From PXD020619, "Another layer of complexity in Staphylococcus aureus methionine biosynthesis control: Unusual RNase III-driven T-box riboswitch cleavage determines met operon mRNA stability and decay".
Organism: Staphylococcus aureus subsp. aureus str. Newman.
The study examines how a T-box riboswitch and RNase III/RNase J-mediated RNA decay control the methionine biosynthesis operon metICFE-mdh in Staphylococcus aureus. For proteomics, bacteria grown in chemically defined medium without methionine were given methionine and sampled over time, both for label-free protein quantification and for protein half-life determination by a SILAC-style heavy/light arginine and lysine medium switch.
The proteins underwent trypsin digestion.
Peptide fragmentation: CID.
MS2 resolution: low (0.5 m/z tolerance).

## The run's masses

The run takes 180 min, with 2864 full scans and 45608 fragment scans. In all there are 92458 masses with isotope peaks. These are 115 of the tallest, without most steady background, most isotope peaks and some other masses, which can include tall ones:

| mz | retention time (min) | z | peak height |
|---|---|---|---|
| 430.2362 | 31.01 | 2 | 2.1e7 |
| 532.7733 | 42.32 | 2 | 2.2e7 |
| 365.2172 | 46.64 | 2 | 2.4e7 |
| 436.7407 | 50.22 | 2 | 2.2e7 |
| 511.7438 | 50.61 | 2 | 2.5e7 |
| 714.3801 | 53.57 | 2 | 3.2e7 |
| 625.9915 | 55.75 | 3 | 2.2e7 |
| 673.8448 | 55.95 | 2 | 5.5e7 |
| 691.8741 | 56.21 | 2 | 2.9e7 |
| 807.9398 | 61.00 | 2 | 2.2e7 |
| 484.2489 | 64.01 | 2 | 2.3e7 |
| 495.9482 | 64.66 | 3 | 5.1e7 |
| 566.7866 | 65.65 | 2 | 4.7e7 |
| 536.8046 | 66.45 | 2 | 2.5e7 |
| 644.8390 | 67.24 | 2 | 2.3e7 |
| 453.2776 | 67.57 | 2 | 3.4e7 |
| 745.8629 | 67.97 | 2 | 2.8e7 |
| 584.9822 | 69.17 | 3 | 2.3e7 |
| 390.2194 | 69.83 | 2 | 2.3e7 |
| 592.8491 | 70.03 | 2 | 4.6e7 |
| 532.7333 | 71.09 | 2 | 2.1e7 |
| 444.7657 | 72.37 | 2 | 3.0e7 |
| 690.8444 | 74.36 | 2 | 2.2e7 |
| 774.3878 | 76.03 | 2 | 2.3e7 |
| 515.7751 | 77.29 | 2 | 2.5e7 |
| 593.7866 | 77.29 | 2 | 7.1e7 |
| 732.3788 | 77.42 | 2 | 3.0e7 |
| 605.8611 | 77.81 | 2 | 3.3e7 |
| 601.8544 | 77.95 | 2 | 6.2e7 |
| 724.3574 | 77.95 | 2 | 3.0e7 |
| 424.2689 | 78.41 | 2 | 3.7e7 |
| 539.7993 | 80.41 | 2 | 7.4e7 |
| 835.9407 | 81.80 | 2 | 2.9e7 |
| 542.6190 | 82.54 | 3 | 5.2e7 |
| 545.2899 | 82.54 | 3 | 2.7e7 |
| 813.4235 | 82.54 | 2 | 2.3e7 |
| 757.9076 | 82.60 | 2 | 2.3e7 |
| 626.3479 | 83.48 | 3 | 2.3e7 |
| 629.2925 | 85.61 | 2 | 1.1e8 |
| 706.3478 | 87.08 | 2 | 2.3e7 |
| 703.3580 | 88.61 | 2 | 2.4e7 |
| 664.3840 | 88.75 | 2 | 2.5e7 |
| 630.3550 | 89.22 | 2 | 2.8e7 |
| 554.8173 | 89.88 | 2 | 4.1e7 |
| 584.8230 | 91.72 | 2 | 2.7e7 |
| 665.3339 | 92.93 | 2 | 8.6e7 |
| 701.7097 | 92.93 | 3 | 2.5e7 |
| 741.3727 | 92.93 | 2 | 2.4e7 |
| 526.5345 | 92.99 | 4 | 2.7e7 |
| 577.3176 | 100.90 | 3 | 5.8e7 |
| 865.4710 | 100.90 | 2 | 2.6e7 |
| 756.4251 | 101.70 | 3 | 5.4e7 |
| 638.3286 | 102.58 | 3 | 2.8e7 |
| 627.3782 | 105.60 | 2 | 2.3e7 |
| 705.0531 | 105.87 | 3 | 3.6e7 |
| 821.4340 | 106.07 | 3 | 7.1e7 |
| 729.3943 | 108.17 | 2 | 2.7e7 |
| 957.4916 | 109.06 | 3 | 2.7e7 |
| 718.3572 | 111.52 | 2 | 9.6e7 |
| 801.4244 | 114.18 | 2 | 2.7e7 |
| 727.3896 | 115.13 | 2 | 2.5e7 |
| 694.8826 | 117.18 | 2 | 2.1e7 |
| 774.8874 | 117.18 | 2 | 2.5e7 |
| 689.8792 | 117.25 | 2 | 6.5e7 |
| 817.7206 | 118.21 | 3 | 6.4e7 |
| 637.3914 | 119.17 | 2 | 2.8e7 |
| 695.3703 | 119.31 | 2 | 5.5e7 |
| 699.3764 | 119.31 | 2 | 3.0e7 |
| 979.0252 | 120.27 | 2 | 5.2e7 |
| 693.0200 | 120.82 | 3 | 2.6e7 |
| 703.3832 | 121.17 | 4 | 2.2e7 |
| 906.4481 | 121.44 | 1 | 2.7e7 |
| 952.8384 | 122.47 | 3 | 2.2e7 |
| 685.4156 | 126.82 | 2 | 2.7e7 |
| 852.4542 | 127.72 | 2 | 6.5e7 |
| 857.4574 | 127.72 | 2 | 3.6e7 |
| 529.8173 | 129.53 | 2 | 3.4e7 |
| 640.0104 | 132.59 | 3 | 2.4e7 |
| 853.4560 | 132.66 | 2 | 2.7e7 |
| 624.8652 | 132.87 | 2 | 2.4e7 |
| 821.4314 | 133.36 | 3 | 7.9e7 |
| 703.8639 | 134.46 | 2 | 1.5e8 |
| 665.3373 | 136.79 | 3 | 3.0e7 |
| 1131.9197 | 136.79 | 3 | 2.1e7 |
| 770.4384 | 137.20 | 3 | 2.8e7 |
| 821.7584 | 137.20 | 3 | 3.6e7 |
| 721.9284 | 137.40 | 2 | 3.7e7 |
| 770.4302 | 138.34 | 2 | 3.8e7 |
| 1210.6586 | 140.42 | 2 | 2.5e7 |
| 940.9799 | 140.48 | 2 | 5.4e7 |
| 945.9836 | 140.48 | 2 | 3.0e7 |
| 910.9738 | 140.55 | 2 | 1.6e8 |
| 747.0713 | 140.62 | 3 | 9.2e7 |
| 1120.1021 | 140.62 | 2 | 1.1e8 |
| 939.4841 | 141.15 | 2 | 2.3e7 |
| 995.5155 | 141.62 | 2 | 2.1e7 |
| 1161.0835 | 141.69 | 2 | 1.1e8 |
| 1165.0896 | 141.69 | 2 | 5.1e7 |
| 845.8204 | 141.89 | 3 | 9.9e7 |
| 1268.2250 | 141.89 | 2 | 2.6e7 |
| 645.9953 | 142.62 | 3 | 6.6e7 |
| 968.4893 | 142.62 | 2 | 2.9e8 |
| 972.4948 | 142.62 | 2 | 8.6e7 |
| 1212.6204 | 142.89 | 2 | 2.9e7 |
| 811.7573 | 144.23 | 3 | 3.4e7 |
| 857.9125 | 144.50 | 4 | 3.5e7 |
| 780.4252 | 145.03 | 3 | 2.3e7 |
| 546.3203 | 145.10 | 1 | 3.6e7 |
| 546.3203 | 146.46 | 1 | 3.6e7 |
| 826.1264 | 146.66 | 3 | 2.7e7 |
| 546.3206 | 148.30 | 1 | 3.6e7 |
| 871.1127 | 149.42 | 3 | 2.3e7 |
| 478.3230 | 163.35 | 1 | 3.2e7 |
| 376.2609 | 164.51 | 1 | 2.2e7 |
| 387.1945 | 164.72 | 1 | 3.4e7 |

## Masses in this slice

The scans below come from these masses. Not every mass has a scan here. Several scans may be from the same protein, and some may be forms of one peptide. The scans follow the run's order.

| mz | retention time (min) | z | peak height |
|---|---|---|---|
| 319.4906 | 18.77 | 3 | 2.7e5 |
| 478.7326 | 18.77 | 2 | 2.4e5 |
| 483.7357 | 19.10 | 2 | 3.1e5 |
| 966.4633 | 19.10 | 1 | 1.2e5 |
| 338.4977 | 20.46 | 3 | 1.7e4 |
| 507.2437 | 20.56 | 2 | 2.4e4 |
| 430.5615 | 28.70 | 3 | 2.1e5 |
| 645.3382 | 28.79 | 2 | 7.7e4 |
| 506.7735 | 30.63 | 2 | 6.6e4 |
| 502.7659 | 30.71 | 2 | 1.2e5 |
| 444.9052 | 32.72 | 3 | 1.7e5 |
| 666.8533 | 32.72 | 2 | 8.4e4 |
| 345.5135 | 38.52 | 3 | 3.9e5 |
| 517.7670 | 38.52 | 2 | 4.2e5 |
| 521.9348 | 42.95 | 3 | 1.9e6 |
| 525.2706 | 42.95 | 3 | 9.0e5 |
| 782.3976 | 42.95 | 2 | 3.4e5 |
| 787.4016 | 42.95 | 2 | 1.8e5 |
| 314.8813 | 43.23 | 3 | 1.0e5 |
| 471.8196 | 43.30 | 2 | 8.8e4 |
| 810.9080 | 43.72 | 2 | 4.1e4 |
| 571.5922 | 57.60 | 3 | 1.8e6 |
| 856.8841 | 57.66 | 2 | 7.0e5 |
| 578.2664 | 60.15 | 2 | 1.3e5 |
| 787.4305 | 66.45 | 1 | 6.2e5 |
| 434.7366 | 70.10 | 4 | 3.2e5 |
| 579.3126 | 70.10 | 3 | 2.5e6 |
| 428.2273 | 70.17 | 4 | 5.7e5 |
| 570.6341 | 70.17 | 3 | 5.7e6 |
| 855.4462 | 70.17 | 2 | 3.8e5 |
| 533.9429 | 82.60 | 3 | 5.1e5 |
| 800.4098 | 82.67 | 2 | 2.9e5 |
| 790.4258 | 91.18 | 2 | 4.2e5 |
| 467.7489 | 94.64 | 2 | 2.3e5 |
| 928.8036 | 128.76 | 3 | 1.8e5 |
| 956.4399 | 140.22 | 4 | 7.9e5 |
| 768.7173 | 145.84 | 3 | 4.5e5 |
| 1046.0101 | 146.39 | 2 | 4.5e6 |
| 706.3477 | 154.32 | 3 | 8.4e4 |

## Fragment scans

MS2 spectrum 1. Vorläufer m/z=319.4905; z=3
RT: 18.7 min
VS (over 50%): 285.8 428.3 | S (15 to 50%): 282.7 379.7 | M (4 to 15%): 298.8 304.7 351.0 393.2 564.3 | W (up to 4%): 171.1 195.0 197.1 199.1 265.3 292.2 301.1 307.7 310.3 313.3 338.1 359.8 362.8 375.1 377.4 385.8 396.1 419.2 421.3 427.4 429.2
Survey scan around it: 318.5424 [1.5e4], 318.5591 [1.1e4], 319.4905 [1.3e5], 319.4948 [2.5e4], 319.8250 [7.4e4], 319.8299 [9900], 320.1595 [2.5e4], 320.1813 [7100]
Best candidate: TPGHPEYR - 0.99
Source protein: Transketolase (tkt, P66962)
Interpreted peaks:
428.3  y7^2+
285.8  y7^3+
282.7  y4^2+
379.7  y6^2+
393.2  b4
564.3  y4
310.3  b6^2+
375.1  b4-H2O
171.1  a2

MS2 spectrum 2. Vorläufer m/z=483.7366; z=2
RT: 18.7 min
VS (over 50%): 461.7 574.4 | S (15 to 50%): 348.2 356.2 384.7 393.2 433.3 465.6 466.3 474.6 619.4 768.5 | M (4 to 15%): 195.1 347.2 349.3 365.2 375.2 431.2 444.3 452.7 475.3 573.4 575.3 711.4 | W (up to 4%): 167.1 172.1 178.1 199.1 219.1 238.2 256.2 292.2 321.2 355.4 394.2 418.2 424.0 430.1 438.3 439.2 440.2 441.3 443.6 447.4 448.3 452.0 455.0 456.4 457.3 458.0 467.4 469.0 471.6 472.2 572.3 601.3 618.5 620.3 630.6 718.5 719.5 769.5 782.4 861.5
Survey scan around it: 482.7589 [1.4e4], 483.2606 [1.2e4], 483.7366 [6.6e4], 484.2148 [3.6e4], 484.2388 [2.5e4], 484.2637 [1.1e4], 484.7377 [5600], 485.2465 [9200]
Relative to scan 1, the neutral mass is about 10.01 Da heavier. The peaks in common include scan 1's b4. Moved by the same mass, divided by the ion's charge: scan 1's y4 to 574.4, y6^2+ to 384.7, y7^2+ to 433.3.
Best candidate: TPGHPEYR[Label:13C(6)15N(4)] - 0.99
Source protein: Transketolase (tkt, P66962)
Interpreted peaks:
574.4  y4
433.3  y7^2+
474.6  precursor-H2O^2+
384.7  y6^2+
356.2  y5^2+
348.2  y2
393.2  b4
768.5  y6
619.4  b6
711.4  y5
575.3  y4 isotope
375.2  b4-H2O
365.2  a4
238.2  b3-H2O
394.2  b4 isotope
472.2  b5-H2O
620.3  b6 isotope
601.3  b6-H2O
769.5  y6 isotope
782.4  b7

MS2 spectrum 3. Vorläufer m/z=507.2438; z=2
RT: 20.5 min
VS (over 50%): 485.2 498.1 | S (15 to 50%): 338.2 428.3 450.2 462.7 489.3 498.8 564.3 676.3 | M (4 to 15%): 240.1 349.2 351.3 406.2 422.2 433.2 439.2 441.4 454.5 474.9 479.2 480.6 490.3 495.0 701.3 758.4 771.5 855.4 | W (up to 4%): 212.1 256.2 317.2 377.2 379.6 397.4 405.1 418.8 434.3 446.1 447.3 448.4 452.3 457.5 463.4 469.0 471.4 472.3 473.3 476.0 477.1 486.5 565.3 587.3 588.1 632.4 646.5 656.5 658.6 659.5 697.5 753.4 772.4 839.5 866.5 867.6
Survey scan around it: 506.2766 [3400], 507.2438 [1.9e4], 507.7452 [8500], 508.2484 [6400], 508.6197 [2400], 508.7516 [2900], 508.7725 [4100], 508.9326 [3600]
Against scan 1, the neutral mass is about 57.02 Da heavier. The peaks in common include that scan's y4 and y7^2+. Moved by the same mass: scan 1's b4 to 450.2.
Best candidate: [Carbamidomethyl]-TPGHPEYR - 0.85
Source protein: Transketolase (tkt, P66962)
Interpreted peaks:
498.1  precursor-H2O^2+
564.3  y4
428.3  y7^2+
338.2  y2
450.2  b4
676.3  b6
758.4  y6
855.4  y7
422.2  a4
701.3  y5
565.3  y4 isotope
256.2  b2
839.5  b7

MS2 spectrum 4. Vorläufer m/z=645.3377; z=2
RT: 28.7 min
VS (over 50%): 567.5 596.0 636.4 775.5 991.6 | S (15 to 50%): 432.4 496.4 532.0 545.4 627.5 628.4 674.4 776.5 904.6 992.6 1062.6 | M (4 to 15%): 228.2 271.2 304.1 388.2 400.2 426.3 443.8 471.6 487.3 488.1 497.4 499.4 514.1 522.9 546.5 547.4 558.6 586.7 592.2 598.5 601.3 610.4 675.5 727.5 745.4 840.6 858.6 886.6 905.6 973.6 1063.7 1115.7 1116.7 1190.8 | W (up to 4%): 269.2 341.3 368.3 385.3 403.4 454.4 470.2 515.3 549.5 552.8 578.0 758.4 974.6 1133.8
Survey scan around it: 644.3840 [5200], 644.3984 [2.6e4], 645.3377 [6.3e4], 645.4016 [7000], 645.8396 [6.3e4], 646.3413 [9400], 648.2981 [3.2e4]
Best candidate: VGAASETELKER - 0.99
Source protein: Chaperonin GroEL (groEL, A6QIM7)
Interpreted peaks:
596.0  y11^2+
636.4  precursor-H2O^2+
991.6  y8
775.5  y6
567.5  y10^2+
532.0  y9^2+
904.6  y7
496.4  y8^2+
545.4  y4
674.4  y5
432.4  y3
1062.6  y9
992.6  y8 isotope
776.5  y6 isotope
522.9  y9-H2O^2+
304.1  y2
558.6  b11^2+ or y10-H2O^2+
487.3  a6 or y8-H2O^2+
973.6  y8-H2O
1115.7  b11
858.6  b9
905.6  y7 isotope
228.2  b3
840.6  b9-H2O
271.2  a4
546.5  y4 isotope
745.4  b8
675.5  y5 isotope
598.5  b7-H2O
886.6  y7-H2O
1063.7  y9 isotope
727.5  b8-H2O
1190.8  y11
758.4  y6-NH3
1133.8  y10
368.3  b5-H2O

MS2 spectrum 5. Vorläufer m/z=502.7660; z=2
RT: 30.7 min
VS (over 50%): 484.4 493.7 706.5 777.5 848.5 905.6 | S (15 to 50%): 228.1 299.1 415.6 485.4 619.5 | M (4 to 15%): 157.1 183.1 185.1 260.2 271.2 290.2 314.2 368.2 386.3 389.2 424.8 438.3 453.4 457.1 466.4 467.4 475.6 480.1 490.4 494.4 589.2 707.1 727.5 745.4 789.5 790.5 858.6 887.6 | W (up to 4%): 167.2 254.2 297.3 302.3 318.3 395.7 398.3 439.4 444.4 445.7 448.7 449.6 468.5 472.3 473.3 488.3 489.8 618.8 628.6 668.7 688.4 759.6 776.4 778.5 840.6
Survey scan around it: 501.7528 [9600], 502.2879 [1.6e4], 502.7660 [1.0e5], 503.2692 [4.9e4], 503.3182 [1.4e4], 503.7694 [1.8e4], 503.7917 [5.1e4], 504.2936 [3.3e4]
Compared with scan 4, the neutral mass is about 285.14 Da lighter. The peaks in common include scan 4's b3, b8 and b9. Shifted by that mass: that scan's y4 to 260.2 (y2 here), y6 to 490.4 (y4 here), y7 to 619.5 (y5 here), y8 to 706.5 (y6 here), y9 to 777.5 (y7 here).
Best candidate: VGAASETELK - 0.99
Source protein: Chaperonin GroEL (groEL, A6QIM7)
Interpreted peaks:
706.5  y6
493.7  precursor-H2O^2+
777.5  y7
905.6  y9
848.5  y8
619.5  y5
228.1  b3
299.1  b4
490.4  y4
271.2  a4
424.8  y8^2+
260.2  y2
157.1  b2
858.6  b9
745.4  b8
727.5  b8-H2O
887.6  y9-H2O
386.3  b5
473.3  y4-NH3
778.5  y7 isotope
840.6  b9-H2O
759.6  y7-H2O
688.4  y6-H2O

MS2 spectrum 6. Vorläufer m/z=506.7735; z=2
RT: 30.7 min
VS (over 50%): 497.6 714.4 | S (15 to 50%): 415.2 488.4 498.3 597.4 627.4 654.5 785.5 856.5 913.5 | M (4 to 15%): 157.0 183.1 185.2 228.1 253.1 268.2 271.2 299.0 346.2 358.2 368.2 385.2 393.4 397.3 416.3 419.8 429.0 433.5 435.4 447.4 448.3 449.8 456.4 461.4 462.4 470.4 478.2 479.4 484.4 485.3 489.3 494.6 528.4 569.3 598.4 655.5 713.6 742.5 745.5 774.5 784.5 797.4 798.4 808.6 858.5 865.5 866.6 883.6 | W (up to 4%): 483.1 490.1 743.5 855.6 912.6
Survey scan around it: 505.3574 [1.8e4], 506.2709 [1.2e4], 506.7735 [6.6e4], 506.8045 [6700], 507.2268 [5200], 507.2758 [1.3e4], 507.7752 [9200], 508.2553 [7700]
Compared with scan 5, the neutral mass is about 8.01 Da heavier. Recurring here: scan 5's b3, b8 and b9. Moved by the same mass: scan 5's y2 to 268.2, y4 to 498.3, y5 to 627.4, y6 to 714.4, y7 to 785.5.
Best candidate: VGAASETELK[Label:13C(6)15N(2)] - 0.99
Source protein: Chaperonin GroEL (groEL, A6QIM7)
Interpreted peaks:
497.6  precursor-H2O^2+
714.4  y6
913.5  y9
785.5  y7
856.5  y8
627.4  y5
498.3  y4
419.8  y8-H2O^2+
228.1  b3
271.2  a4
745.5  b8
397.3  y3
268.2  y2
858.5  b9
368.2  b5-H2O

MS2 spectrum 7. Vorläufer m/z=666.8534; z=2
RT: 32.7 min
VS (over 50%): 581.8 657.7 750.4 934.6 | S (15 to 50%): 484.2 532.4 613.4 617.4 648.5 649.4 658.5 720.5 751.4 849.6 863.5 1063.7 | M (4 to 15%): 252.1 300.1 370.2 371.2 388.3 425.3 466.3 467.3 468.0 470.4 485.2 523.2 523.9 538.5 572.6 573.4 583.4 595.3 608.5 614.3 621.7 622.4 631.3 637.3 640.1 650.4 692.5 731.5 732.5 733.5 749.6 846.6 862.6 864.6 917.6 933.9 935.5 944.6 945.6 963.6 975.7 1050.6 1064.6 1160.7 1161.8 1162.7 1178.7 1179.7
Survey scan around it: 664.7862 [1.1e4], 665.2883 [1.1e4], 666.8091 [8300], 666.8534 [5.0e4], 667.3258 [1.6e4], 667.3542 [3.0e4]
Best candidate: VAVEALHENSQK[Label:13C(6)15N(2)] - 0.99
Source protein: Chaperonin GroEL (groEL, A6QIM7)
Interpreted peaks:
581.8  y10^2+
750.4  y6
657.7  precursor-H2O^2+
934.6  y8
617.4  y11^2+
863.5  y7
613.4  y5
484.2  y4
1063.7  y9
720.5  b7
849.6  b8
532.4  y9^2+
751.4  y6 isotope
1162.7  y10
1178.7  b11
963.6  b9
583.4  b6
935.5  y8 isotope
470.4  b5
468.0  y8^2+
1050.6  b10
1160.7  b11-H2O
370.2  y3
1179.7  b11 isotope
864.6  y7 isotope
732.5  y6-H2O
1064.6  y9 isotope
425.3  b8^2+
595.3  y5-H2O
485.2  y4 isotope
614.3  y5 isotope
466.3  y4-H2O
917.6  y8-NH3
846.6  y7-NH3
692.5  a7

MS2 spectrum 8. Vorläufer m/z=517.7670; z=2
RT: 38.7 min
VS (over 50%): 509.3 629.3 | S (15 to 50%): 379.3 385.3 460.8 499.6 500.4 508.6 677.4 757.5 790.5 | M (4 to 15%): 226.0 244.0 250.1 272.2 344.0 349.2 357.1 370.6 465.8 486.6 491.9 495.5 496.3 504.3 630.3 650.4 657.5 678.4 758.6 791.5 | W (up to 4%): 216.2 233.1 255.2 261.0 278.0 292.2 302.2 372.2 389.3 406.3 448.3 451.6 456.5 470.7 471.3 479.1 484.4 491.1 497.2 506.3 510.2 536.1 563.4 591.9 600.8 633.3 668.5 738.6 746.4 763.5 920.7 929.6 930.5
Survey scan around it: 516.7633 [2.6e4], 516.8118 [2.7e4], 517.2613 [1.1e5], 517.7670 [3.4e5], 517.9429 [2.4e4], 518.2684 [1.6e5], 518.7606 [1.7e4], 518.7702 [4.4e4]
Best candidate: NYKDELPR - 0.99
Source protein: Transketolase (tkt, P66962)
Interpreted peaks:
629.3  y5
757.5  y6
508.6  precursor-H2O^2+
379.3  y6^2+
460.8  y7^2+
385.3  y3
250.1  a2
272.2  y2
758.6  y6 isotope
504.3  b4-NH3
496.3  y4-H2O
630.3  y5 isotope
650.4  b5
389.3  b3-NH3
278.0  b2
763.5  b6
255.2  y2-NH3

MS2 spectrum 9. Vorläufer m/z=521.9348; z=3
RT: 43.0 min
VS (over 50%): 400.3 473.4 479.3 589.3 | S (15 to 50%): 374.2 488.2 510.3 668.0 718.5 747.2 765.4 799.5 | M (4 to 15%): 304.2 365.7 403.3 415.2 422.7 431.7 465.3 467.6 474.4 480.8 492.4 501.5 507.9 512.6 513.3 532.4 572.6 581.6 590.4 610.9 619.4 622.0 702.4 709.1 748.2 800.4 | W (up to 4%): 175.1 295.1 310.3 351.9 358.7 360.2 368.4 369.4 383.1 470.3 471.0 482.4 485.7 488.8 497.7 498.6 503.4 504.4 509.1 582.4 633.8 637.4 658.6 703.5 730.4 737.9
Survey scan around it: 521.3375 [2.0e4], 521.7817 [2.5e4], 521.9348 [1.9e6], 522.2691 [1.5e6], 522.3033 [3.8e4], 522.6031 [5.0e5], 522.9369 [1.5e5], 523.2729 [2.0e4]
Best candidate: AGTNGVHGAPLGEVER - 0.99
Source protein: Transketolase (tkt, P66962)
Interpreted peaks:
400.3  y7^2+
479.3  y14^3+ or b11-H2O^2+
589.3  y5
747.2  y15^2+
374.2  b9-H2O^2+
799.5  y7
718.5  y14^2+
765.4  b9
668.0  y13^2+
488.2  b11^2+
532.4  y4
507.9  b12-H2O^2+
422.7  b10-H2O^2+
610.9  y12^2+
702.4  y6
403.3  y3
431.7  b10^2+
619.4  b7-H2O
800.4  y7 isotope
590.4  y5 isotope
304.2  y2
703.5  y6 isotope
637.4  b7
175.1  y1

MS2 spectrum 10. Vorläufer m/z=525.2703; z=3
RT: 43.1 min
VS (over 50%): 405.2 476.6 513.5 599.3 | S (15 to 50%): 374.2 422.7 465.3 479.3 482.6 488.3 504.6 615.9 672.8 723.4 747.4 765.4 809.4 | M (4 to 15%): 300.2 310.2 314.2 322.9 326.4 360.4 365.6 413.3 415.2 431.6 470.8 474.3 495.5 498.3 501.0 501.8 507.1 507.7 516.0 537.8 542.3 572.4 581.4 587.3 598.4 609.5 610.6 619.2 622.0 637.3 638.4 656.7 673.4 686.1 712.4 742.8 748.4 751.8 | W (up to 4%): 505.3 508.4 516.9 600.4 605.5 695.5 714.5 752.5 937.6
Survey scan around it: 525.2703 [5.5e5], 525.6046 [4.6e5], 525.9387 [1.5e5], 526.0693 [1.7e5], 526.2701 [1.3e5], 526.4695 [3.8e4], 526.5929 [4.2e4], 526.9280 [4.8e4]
Compared with scan 9, this peptide measures about 10.01 Da heavier. The peaks in common include that scan's b7, b9 and b11^2+. Shifted by that mass: scan 9's y2 to 314.2, y3 to 413.3, y4 to 542.3, y5 to 599.3, y6 to 712.4.
Best candidate: AGTNGVHGAPLGEVER[Label:13C(6)15N(4)] - 0.99
Source protein: Transketolase (tkt, P66962)
Interpreted peaks:
405.2  y7^2+ or y12-H2O^3+
599.3  y5
479.3  b11-H2O^2+
374.2  b9-H2O^2+
809.4  y7
747.4  b9-H2O
765.4  b9
482.6  y14^3+
615.9  y12^2+
723.4  y14^2+
672.8  y13^2+
488.3  b11^2+
422.7  b10-H2O^2+
751.8  y15^2+
507.7  b12-H2O^2+
413.3  y3
712.4  y6
542.3  y4
572.4  b13-H2O^2+
748.4  b9-H2O isotope
537.8  y10^2+
637.3  b7
587.3  y11^2+
314.2  y2
937.6  y9
600.4  y5 isotope

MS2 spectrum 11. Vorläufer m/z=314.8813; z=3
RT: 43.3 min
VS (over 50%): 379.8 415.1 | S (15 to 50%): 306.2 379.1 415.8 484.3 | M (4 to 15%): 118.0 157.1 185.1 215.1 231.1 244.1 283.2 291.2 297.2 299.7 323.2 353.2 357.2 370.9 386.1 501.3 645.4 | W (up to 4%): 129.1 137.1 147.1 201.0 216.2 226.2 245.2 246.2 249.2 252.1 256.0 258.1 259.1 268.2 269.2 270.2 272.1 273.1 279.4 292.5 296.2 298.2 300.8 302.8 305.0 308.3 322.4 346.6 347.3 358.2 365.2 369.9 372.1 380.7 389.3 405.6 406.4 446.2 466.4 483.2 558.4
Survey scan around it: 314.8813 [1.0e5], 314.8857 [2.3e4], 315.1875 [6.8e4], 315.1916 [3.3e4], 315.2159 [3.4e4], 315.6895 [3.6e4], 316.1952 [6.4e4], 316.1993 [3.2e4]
Best candidate: LAISGK[Label:13C(6)15N(2)]LPK[Label:13C(6)15N(2)] - 0.99
Source protein: Transketolase (tkt, P66962)
Interpreted peaks:
415.1  y8^2+
379.8  y7^2+
484.3  y4-NH3
185.1  b2
157.1  a2
645.4  y6
501.3  y4
323.2  y6^2+
270.2  a3

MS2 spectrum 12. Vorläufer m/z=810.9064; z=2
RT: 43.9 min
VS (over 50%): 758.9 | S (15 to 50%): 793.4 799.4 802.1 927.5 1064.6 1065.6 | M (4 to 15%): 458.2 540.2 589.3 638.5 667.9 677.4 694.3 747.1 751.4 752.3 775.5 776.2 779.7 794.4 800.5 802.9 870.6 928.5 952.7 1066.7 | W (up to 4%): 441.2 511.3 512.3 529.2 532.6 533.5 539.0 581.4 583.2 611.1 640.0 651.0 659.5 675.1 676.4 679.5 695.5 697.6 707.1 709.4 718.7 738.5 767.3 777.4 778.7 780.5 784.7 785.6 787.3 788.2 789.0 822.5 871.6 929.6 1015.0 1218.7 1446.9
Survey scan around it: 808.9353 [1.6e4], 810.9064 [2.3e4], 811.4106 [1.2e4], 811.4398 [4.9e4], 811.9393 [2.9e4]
Best candidate: [Carbamidomethyl]-AGTNGVHGAPLGEVER - 0.45
Source protein: Transketolase (tkt, P66962), if the peptide is right
Interpreted peaks:
927.5  y9
1064.6  y10
799.4  y7
802.1  precursor-H2O^2+
1065.6  y10 isotope
694.3  b7
928.5  y9 isotope
870.6  y8
800.5  y7 isotope
751.4  b8
667.9  y13^2+
458.2  b5
677.4  b7-NH3
540.2  b6-NH3
589.3  y5
529.2  a6
822.5  b9
695.5  b7 isotope
441.2  b5-NH3
871.6  y8 isotope
1218.7  b13
676.4  b7-H2O

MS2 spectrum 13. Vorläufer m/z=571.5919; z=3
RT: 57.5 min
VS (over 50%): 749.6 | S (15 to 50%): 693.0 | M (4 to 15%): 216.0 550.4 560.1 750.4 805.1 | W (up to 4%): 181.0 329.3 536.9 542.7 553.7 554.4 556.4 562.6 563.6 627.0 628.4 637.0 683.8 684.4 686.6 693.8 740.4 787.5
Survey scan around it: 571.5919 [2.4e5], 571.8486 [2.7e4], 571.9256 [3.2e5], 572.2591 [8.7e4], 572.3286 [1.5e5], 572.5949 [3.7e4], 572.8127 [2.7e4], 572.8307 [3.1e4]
Best candidate: SQIEETESDFDREK - 0.90
Source protein: Chaperonin GroEL (groEL, A6QIM7)
Interpreted peaks:
749.6  y12^2+
693.0  y11^2+
216.0  b2
628.4  y10^2+
683.8  y11-H2O^2+

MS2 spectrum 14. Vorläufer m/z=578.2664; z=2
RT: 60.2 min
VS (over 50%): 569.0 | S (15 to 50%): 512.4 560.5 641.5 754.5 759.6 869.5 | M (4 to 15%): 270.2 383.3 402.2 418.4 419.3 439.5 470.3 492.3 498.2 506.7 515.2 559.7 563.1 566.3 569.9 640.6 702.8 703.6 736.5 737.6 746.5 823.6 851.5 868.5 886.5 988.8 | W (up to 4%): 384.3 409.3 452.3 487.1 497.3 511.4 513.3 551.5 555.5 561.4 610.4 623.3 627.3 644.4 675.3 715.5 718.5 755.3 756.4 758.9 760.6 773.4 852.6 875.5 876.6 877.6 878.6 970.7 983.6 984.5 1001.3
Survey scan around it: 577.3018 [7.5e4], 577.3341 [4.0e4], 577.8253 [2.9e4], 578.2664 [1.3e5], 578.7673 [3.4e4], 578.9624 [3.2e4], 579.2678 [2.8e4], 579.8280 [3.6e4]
Best candidate: DGNDLEEIDK[Label:13C(6)15N(2)] - 0.99
Source protein: Transketolase (tkt, P66962)
Interpreted peaks:
569.0  precursor-H2O^2+
641.5  y5
869.5  y7
754.5  y6
512.4  y4
736.5  y6-H2O
515.2  b5
270.2  y2 or b3-NH3
383.3  y3
402.2  b4
868.5  b8-H2O
851.5  y7-H2O
886.5  b8
498.2  b5-NH3
737.6  y6-H2O isotope
644.4  b6
623.3  y5-H2O
497.3  b5-H2O
983.6  y8
852.6  y7-H2O isotope
773.4  b7
513.3  y4 isotope
627.3  b6-NH3

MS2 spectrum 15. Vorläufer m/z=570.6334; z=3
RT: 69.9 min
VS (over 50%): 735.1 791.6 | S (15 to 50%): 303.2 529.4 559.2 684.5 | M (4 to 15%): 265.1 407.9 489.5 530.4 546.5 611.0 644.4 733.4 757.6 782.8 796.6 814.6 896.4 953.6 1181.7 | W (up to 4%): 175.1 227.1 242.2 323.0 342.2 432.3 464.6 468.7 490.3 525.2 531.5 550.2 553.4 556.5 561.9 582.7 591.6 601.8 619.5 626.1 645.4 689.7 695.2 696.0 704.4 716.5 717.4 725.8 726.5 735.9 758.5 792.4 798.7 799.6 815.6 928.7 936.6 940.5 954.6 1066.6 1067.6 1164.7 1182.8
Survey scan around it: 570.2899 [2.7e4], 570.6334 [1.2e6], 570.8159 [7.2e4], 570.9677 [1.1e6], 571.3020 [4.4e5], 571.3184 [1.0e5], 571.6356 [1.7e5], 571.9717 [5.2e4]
Best candidate: KLTFENYGLDPEKR - 0.99
Source protein: Transketolase (tkt, P66962)
Interpreted peaks:
735.1  y12^2+
791.6  y13^2+
529.4  y4
684.5  y11^2+
303.2  y2
644.4  y5
265.1  y4^2+
814.6  y7
953.6  b8
546.5  y9^2+
1181.7  b10
611.0  y10^2+
530.4  y4 isotope
733.4  b6
757.6  y6
896.4  b7
489.5  y8^2+
704.4  b12^2+
936.6  b8-NH3
645.4  y5 isotope
815.6  y7 isotope
242.2  b2
1182.8  b10 isotope
954.6  b8 isotope
1066.6  b9
432.3  y3
323.0  y5^2+
1067.6  b9 isotope
758.5  y6 isotope

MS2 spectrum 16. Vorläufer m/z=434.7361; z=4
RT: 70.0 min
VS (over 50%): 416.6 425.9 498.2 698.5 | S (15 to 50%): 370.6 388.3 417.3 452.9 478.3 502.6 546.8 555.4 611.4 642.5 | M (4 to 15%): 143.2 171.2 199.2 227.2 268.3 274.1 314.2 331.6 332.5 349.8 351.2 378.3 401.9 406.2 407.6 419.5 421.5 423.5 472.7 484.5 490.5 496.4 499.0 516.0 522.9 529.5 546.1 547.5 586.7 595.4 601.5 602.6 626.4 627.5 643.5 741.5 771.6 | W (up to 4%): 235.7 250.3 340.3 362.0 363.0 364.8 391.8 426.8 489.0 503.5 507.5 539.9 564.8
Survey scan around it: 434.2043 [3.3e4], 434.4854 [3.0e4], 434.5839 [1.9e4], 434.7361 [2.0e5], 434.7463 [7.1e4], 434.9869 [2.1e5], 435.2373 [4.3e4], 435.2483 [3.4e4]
Best candidate: K[Label:13C(6)15N(2)]LTFENYGLDPEK[Label:13C(6)15N(2)]R[Label:13C(6)15N(4)] - 0.99
Source protein: Transketolase (tkt, P66962)
Interpreted peaks:
416.6  y7^2+
498.2  b4 or y8^2+
555.4  y9^2+
388.3  y6^2+
452.9  b7^2+
741.5  b6
314.2  b5^2+
274.1  y4^2+
627.5  b5
547.5  y4
351.2  b3
595.4  b10^2+
250.3  b2

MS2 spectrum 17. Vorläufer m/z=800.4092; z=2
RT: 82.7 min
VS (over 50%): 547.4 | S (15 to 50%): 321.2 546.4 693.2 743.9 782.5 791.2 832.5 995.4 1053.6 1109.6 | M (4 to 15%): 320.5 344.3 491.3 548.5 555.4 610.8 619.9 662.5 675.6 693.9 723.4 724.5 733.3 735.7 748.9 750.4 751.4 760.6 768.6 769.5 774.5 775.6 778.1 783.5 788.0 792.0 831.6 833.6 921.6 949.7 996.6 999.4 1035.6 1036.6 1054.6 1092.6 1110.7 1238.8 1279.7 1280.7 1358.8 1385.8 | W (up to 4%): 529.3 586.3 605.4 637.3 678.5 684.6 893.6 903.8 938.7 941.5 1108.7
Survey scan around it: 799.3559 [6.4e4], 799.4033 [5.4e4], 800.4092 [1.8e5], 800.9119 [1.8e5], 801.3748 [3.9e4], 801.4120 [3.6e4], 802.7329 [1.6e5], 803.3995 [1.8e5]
Against scan 16, the neutral mass is about 136.11 Da lighter. Shared peaks include that scan's y4 and y9^2+. Shifted by that mass: that scan's b5 to 491.3 (b4 here), b6 to 605.4 (b5 here).
Best candidate: LTFENYGLDPEK[Label:13C(6)15N(2)]R[Label:13C(6)15N(4)] - 0.99
Source protein: Transketolase (tkt, P66962)
Interpreted peaks:
547.4  y4
832.5  y7
693.2  y11^2+
995.4  y8
1053.6  b9
1109.6  y9
546.4  y9-H2O^2+
743.9  y12^2+
321.2  y2
662.5  y5
768.6  b6
1279.7  b11
1035.6  b9-H2O
1054.6  b9 isotope
833.6  y7 isotope
775.6  y6
750.4  b6-H2O
1092.6  y9-NH3
1238.8  y10
555.4  y9^2+
619.9  y10^2+
344.3  b3-H2O
1385.8  y11
996.6  y8 isotope
1110.7  y9 isotope
491.3  b4
548.5  y4 isotope
769.5  b6 isotope
1280.7  b11 isotope
529.3  y4-H2O
605.4  b5
938.7  b8

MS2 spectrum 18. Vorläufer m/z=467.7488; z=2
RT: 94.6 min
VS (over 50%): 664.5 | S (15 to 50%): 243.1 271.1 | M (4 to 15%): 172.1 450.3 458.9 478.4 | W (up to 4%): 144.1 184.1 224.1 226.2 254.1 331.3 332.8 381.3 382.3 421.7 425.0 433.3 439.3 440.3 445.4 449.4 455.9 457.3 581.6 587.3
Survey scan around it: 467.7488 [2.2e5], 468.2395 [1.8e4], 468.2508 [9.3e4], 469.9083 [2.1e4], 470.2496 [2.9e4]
Best candidate: [Carbamidomethyl]-NVWFGVR - 0.80
Source protein: Transketolase (tkt, P66962), if the peptide is right
Interpreted peaks:
664.5  y5
271.1  b2
243.1  a2
478.4  y4
458.9  precursor-H2O^2+
172.1  b1
457.3  b3
331.3  y3
440.3  b3-NH3

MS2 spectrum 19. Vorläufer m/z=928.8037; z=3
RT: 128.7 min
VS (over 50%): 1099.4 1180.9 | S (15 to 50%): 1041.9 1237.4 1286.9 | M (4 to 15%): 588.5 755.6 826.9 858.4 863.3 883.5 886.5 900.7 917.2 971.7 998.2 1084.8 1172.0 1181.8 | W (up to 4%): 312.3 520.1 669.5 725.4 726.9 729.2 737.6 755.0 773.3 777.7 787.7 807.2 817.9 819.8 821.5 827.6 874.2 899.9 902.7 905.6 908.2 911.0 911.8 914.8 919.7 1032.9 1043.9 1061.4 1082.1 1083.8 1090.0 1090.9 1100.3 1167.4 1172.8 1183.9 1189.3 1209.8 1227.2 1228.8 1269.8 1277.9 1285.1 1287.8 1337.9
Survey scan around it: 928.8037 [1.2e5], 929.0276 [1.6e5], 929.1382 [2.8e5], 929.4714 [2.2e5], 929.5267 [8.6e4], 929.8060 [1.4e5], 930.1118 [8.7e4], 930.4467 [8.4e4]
Best candidate: LVVLYDSNDISLDGELNKAFSENTK - 0.99
Source protein: Transketolase (tkt, P66962)
Interpreted peaks:
1180.9  y21^2+
1099.4  y20^2+
1237.4  y22^2+
1286.9  y23^2+
1041.9  y19^2+
858.4  y23^3+
1172.0  y21-NH3^2+ or y21-H2O^2+
998.2  y18^2+
826.9  y15^2+
588.5  b5
883.5  y16^2+
886.5  b8-H2O
669.5  y12^2+
726.9  y13^2+
312.3  b3
725.4  y6

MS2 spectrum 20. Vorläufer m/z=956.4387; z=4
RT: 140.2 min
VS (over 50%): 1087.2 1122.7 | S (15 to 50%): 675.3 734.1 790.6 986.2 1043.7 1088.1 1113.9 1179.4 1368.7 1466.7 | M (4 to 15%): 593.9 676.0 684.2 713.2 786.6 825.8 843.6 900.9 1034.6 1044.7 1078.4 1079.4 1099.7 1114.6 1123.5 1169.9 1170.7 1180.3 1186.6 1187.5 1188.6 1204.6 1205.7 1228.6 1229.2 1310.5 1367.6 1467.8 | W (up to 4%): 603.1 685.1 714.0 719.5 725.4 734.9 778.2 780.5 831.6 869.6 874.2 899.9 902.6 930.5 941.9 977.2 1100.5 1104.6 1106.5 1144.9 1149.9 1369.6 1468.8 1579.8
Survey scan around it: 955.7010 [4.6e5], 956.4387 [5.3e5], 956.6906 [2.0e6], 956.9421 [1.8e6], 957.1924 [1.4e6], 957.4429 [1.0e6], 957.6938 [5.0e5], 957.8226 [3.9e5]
Best candidate: [Delta:H(2)C(2)]-EGYNVVDHYTYVLASDGDLMEGISHEAASFAGHNK - 0.75
Source protein: Transketolase (tkt, P66962), if the peptide is right
Interpreted peaks:
1087.2  y21^2+
1122.7  y22^2+
986.2  y19^2+
1179.4  y23^2+
1043.7  y20^2+
734.1  b12^2+
790.6  b13^2+
1113.9  y22-H2O^2+ or y22-NH3^2+
1466.7  b12
1368.7  y13
1367.6  b11
843.6  y16^2+
1186.6  b10-H2O
1467.8  b12 isotope
1204.6  b10
1205.7  b10 isotope
1369.6  y13 isotope
1579.8  b13
869.6  b15^2+
899.9  y17^2+
902.6  y9
831.6  y8

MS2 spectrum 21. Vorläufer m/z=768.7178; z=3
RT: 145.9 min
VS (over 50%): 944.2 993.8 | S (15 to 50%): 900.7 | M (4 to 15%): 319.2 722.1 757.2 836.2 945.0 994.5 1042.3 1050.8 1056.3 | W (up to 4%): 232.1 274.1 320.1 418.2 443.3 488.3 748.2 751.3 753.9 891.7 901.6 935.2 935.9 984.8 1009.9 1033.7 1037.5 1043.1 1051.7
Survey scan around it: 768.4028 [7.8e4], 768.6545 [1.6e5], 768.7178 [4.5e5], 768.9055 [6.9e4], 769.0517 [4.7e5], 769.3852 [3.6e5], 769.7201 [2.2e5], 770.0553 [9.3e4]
Best candidate: [Carbamidomethyl]-FNVSEEVYEIFQNTMLKR - 0.35
Source protein: Transketolase (tkt, P66962), if the peptide is right
Interpreted peaks:
944.2  y15^2+
993.8  y16^2+
900.7  y14^2+
1050.8  y17^2+
836.2  y13^2+
319.2  b2
722.1  y11^2+
418.2  b3
274.1  y4^2+
488.3  b4-NH3
1037.5  y8

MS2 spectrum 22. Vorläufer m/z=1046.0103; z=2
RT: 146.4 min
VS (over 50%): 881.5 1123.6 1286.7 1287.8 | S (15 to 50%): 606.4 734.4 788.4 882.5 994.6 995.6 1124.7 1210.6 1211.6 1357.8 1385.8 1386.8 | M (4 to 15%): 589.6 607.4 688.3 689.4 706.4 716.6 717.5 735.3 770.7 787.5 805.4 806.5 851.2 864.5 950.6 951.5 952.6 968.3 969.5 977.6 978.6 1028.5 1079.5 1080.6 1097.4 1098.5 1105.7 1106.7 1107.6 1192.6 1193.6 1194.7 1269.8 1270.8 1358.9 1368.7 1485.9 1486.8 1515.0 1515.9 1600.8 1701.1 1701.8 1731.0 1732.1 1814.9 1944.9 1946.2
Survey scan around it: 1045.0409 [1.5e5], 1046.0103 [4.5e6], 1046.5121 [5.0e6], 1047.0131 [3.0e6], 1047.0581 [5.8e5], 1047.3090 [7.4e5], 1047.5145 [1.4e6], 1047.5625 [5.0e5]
Best candidate: FNVSEEVYEIFQNTMLK - 0.99
Source protein: Transketolase (tkt, P66962)
Interpreted peaks:
881.5  y7
1286.7  y10
1123.6  y9
1287.8  y10 isotope
1124.7  y9 isotope
994.6  y8
882.5  y7 isotope
1210.6  b10
1211.6  b10 isotope
1385.8  y11
734.4  y6
995.6  y8 isotope
1386.8  y11 isotope
1357.8  b11
606.4  y5
788.4  b7-NH3
805.4  b7
968.3  b8
1097.4  b9
1193.6  b10-NH3
950.6  b8-H2O
717.5  y6-NH3
735.3  y6 isotope
864.5  y7-NH3
787.5  b7-H2O
1358.9  b11 isotope
1814.9  b15-NH3
1731.0  y14
1192.6  b10-H2O
607.4  y5 isotope
689.4  b6-NH3
1368.7  y11-NH3
688.3  b6-H2O
1194.7  b10-NH3 isotope
977.6  y8-NH3
1079.5  b9-H2O
706.4  b6
1944.9  b16
1098.5  b9 isotope

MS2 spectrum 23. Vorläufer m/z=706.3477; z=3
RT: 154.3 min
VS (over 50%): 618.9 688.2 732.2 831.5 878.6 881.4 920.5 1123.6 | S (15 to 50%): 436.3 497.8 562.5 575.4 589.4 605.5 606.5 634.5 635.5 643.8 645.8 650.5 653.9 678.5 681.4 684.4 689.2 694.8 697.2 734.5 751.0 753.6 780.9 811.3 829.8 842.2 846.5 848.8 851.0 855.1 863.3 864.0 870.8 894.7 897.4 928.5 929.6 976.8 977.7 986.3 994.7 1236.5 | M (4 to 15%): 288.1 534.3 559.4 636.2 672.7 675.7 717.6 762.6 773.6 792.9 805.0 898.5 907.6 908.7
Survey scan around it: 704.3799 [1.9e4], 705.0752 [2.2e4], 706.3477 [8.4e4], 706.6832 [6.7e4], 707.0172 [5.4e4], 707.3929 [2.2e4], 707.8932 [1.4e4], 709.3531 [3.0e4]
Against scan 22, the neutral mass is about 26.02 Da heavier. Shared peaks include scan 22's y5, y6, y7 and y8. Shifted by that mass: that scan's b6 to 732.2, b7 to 831.5, b10 to 1236.5.
Best candidate: [Delta:H(2)C(2)]-FNVSEEVYEIFQNTMLK - 0.65
Source protein: Transketolase (tkt, P66962), if the peptide is right
Interpreted peaks:
881.4  y7
831.5  b7
1123.6  y9 or b9
618.9  b10^2+
920.5  b15-H2O^2+
732.2  b6
606.5  y5
562.5  y9^2+ or b9^2+
1236.5  b10
864.0  b14^2+
994.7  y8
497.8  y8^2+ or b8^2+
643.8  y10^2+
855.1  b14-H2O^2+
734.5  y6
589.4  y5-NH3
575.4  a5
986.3  b16^2+
929.6  b15^2+
288.1  b2

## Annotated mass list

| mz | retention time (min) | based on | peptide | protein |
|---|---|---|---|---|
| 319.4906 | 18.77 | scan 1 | TPGHPEYR | tkt |
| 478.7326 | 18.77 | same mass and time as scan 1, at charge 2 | TPGHPEYR | tkt |
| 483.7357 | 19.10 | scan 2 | TPGHPEYR[Label:13C(6)15N(4)] | tkt |
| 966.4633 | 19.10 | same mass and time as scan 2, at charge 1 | TPGHPEYR[Label:13C(6)15N(4)] | tkt |
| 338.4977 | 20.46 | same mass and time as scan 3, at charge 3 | [Carbamidomethyl]-TPGHPEYR | tkt |
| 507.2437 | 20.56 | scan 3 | [Carbamidomethyl]-TPGHPEYR | tkt |
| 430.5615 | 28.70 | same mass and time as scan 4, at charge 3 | VGAASETELKER | groEL |
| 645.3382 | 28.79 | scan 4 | VGAASETELKER | groEL |
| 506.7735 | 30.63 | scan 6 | VGAASETELK[Label:13C(6)15N(2)] | groEL |
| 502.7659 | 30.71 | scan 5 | VGAASETELK | groEL |
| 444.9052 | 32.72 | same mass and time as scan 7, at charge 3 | VAVEALHENSQK[Label:13C(6)15N(2)] | groEL |
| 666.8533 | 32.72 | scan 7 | VAVEALHENSQK[Label:13C(6)15N(2)] | groEL |
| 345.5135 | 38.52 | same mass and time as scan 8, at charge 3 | NYKDELPR | tkt |
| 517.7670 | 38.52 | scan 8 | NYKDELPR | tkt |
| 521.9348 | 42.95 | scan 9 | AGTNGVHGAPLGEVER | tkt |
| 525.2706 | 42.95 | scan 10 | AGTNGVHGAPLGEVER[Label:13C(6)15N(4)] | tkt |
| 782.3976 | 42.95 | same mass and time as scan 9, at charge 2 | AGTNGVHGAPLGEVER | tkt |
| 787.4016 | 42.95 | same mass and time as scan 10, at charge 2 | AGTNGVHGAPLGEVER[Label:13C(6)15N(4)] | tkt |
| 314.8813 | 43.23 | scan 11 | LAISGK[Label:13C(6)15N(2)]LPK[Label:13C(6)15N(2)] | tkt |
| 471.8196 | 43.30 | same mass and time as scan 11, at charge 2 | LAISGK[Label:13C(6)15N(2)]LPK[Label:13C(6)15N(2)] | tkt |
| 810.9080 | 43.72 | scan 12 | [Carbamidomethyl]-AGTNGVHGAPLGEVER (only a guess) | tkt, if the peptide is right |
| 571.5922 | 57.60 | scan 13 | SQIEETESDFDREK | groEL |
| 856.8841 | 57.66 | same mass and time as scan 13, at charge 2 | SQIEETESDFDREK | groEL |
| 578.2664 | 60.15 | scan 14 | DGNDLEEIDK[Label:13C(6)15N(2)] | tkt |
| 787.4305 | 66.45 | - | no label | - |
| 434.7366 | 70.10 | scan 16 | K[Label:13C(6)15N(2)]LTFENYGLDPEK[Label:13C(6)15N(2)]R[Label:13C(6)15N(4)] | tkt |
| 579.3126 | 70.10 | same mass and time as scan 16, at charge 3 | K[Label:13C(6)15N(2)]LTFENYGLDPEK[Label:13C(6)15N(2)]R[Label:13C(6)15N(4)] | tkt |
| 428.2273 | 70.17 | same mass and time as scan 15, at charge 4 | KLTFENYGLDPEKR | tkt |
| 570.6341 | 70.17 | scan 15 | KLTFENYGLDPEKR | tkt |
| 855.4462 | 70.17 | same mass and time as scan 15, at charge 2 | KLTFENYGLDPEKR | tkt |
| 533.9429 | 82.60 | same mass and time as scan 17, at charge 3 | LTFENYGLDPEK[Label:13C(6)15N(2)]R[Label:13C(6)15N(4)] | tkt |
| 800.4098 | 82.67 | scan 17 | LTFENYGLDPEK[Label:13C(6)15N(2)]R[Label:13C(6)15N(4)] | tkt |
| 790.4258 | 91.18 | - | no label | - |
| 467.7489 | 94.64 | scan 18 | [Carbamidomethyl]-NVWFGVR (uncertain) | tkt, if the peptide is right |
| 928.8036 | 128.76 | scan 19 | LVVLYDSNDISLDGELNKAFSENTK | tkt |
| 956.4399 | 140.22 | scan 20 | [Delta:H(2)C(2)]-EGYNVVDHYTYVLASDGDLMEGISHEAASFAGHNK (uncertain) | tkt, if the peptide is right |
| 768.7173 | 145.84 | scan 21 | [Carbamidomethyl]-FNVSEEVYEIFQNTMLKR (only a guess) | tkt, if the peptide is right |
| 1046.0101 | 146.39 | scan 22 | FNVSEEVYEIFQNTMLK | tkt |
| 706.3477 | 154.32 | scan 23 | [Delta:H(2)C(2)]-FNVSEEVYEIFQNTMLK (uncertain) | tkt, if the peptide is right |

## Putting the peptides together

- Scans 1, 2, 3, 8, 9, 10, 11, 14, 15, 16, 17, 19 and 22: 9 peptides of Transketolase (tkt, P66962). These scans cover residues 98-105, 179-203, 218-227, 255-301 and 330-346 of its 662 residues. Scans 12, 18, 20, 21 and 23 may belong here too.
- Scans 4, 5, 6, 7 and 13: 4 peptides of Chaperonin GroEL (groEL, A6QIM7). These scans cover residues 125-136, 349-362 and 379-390 of its 538 residues.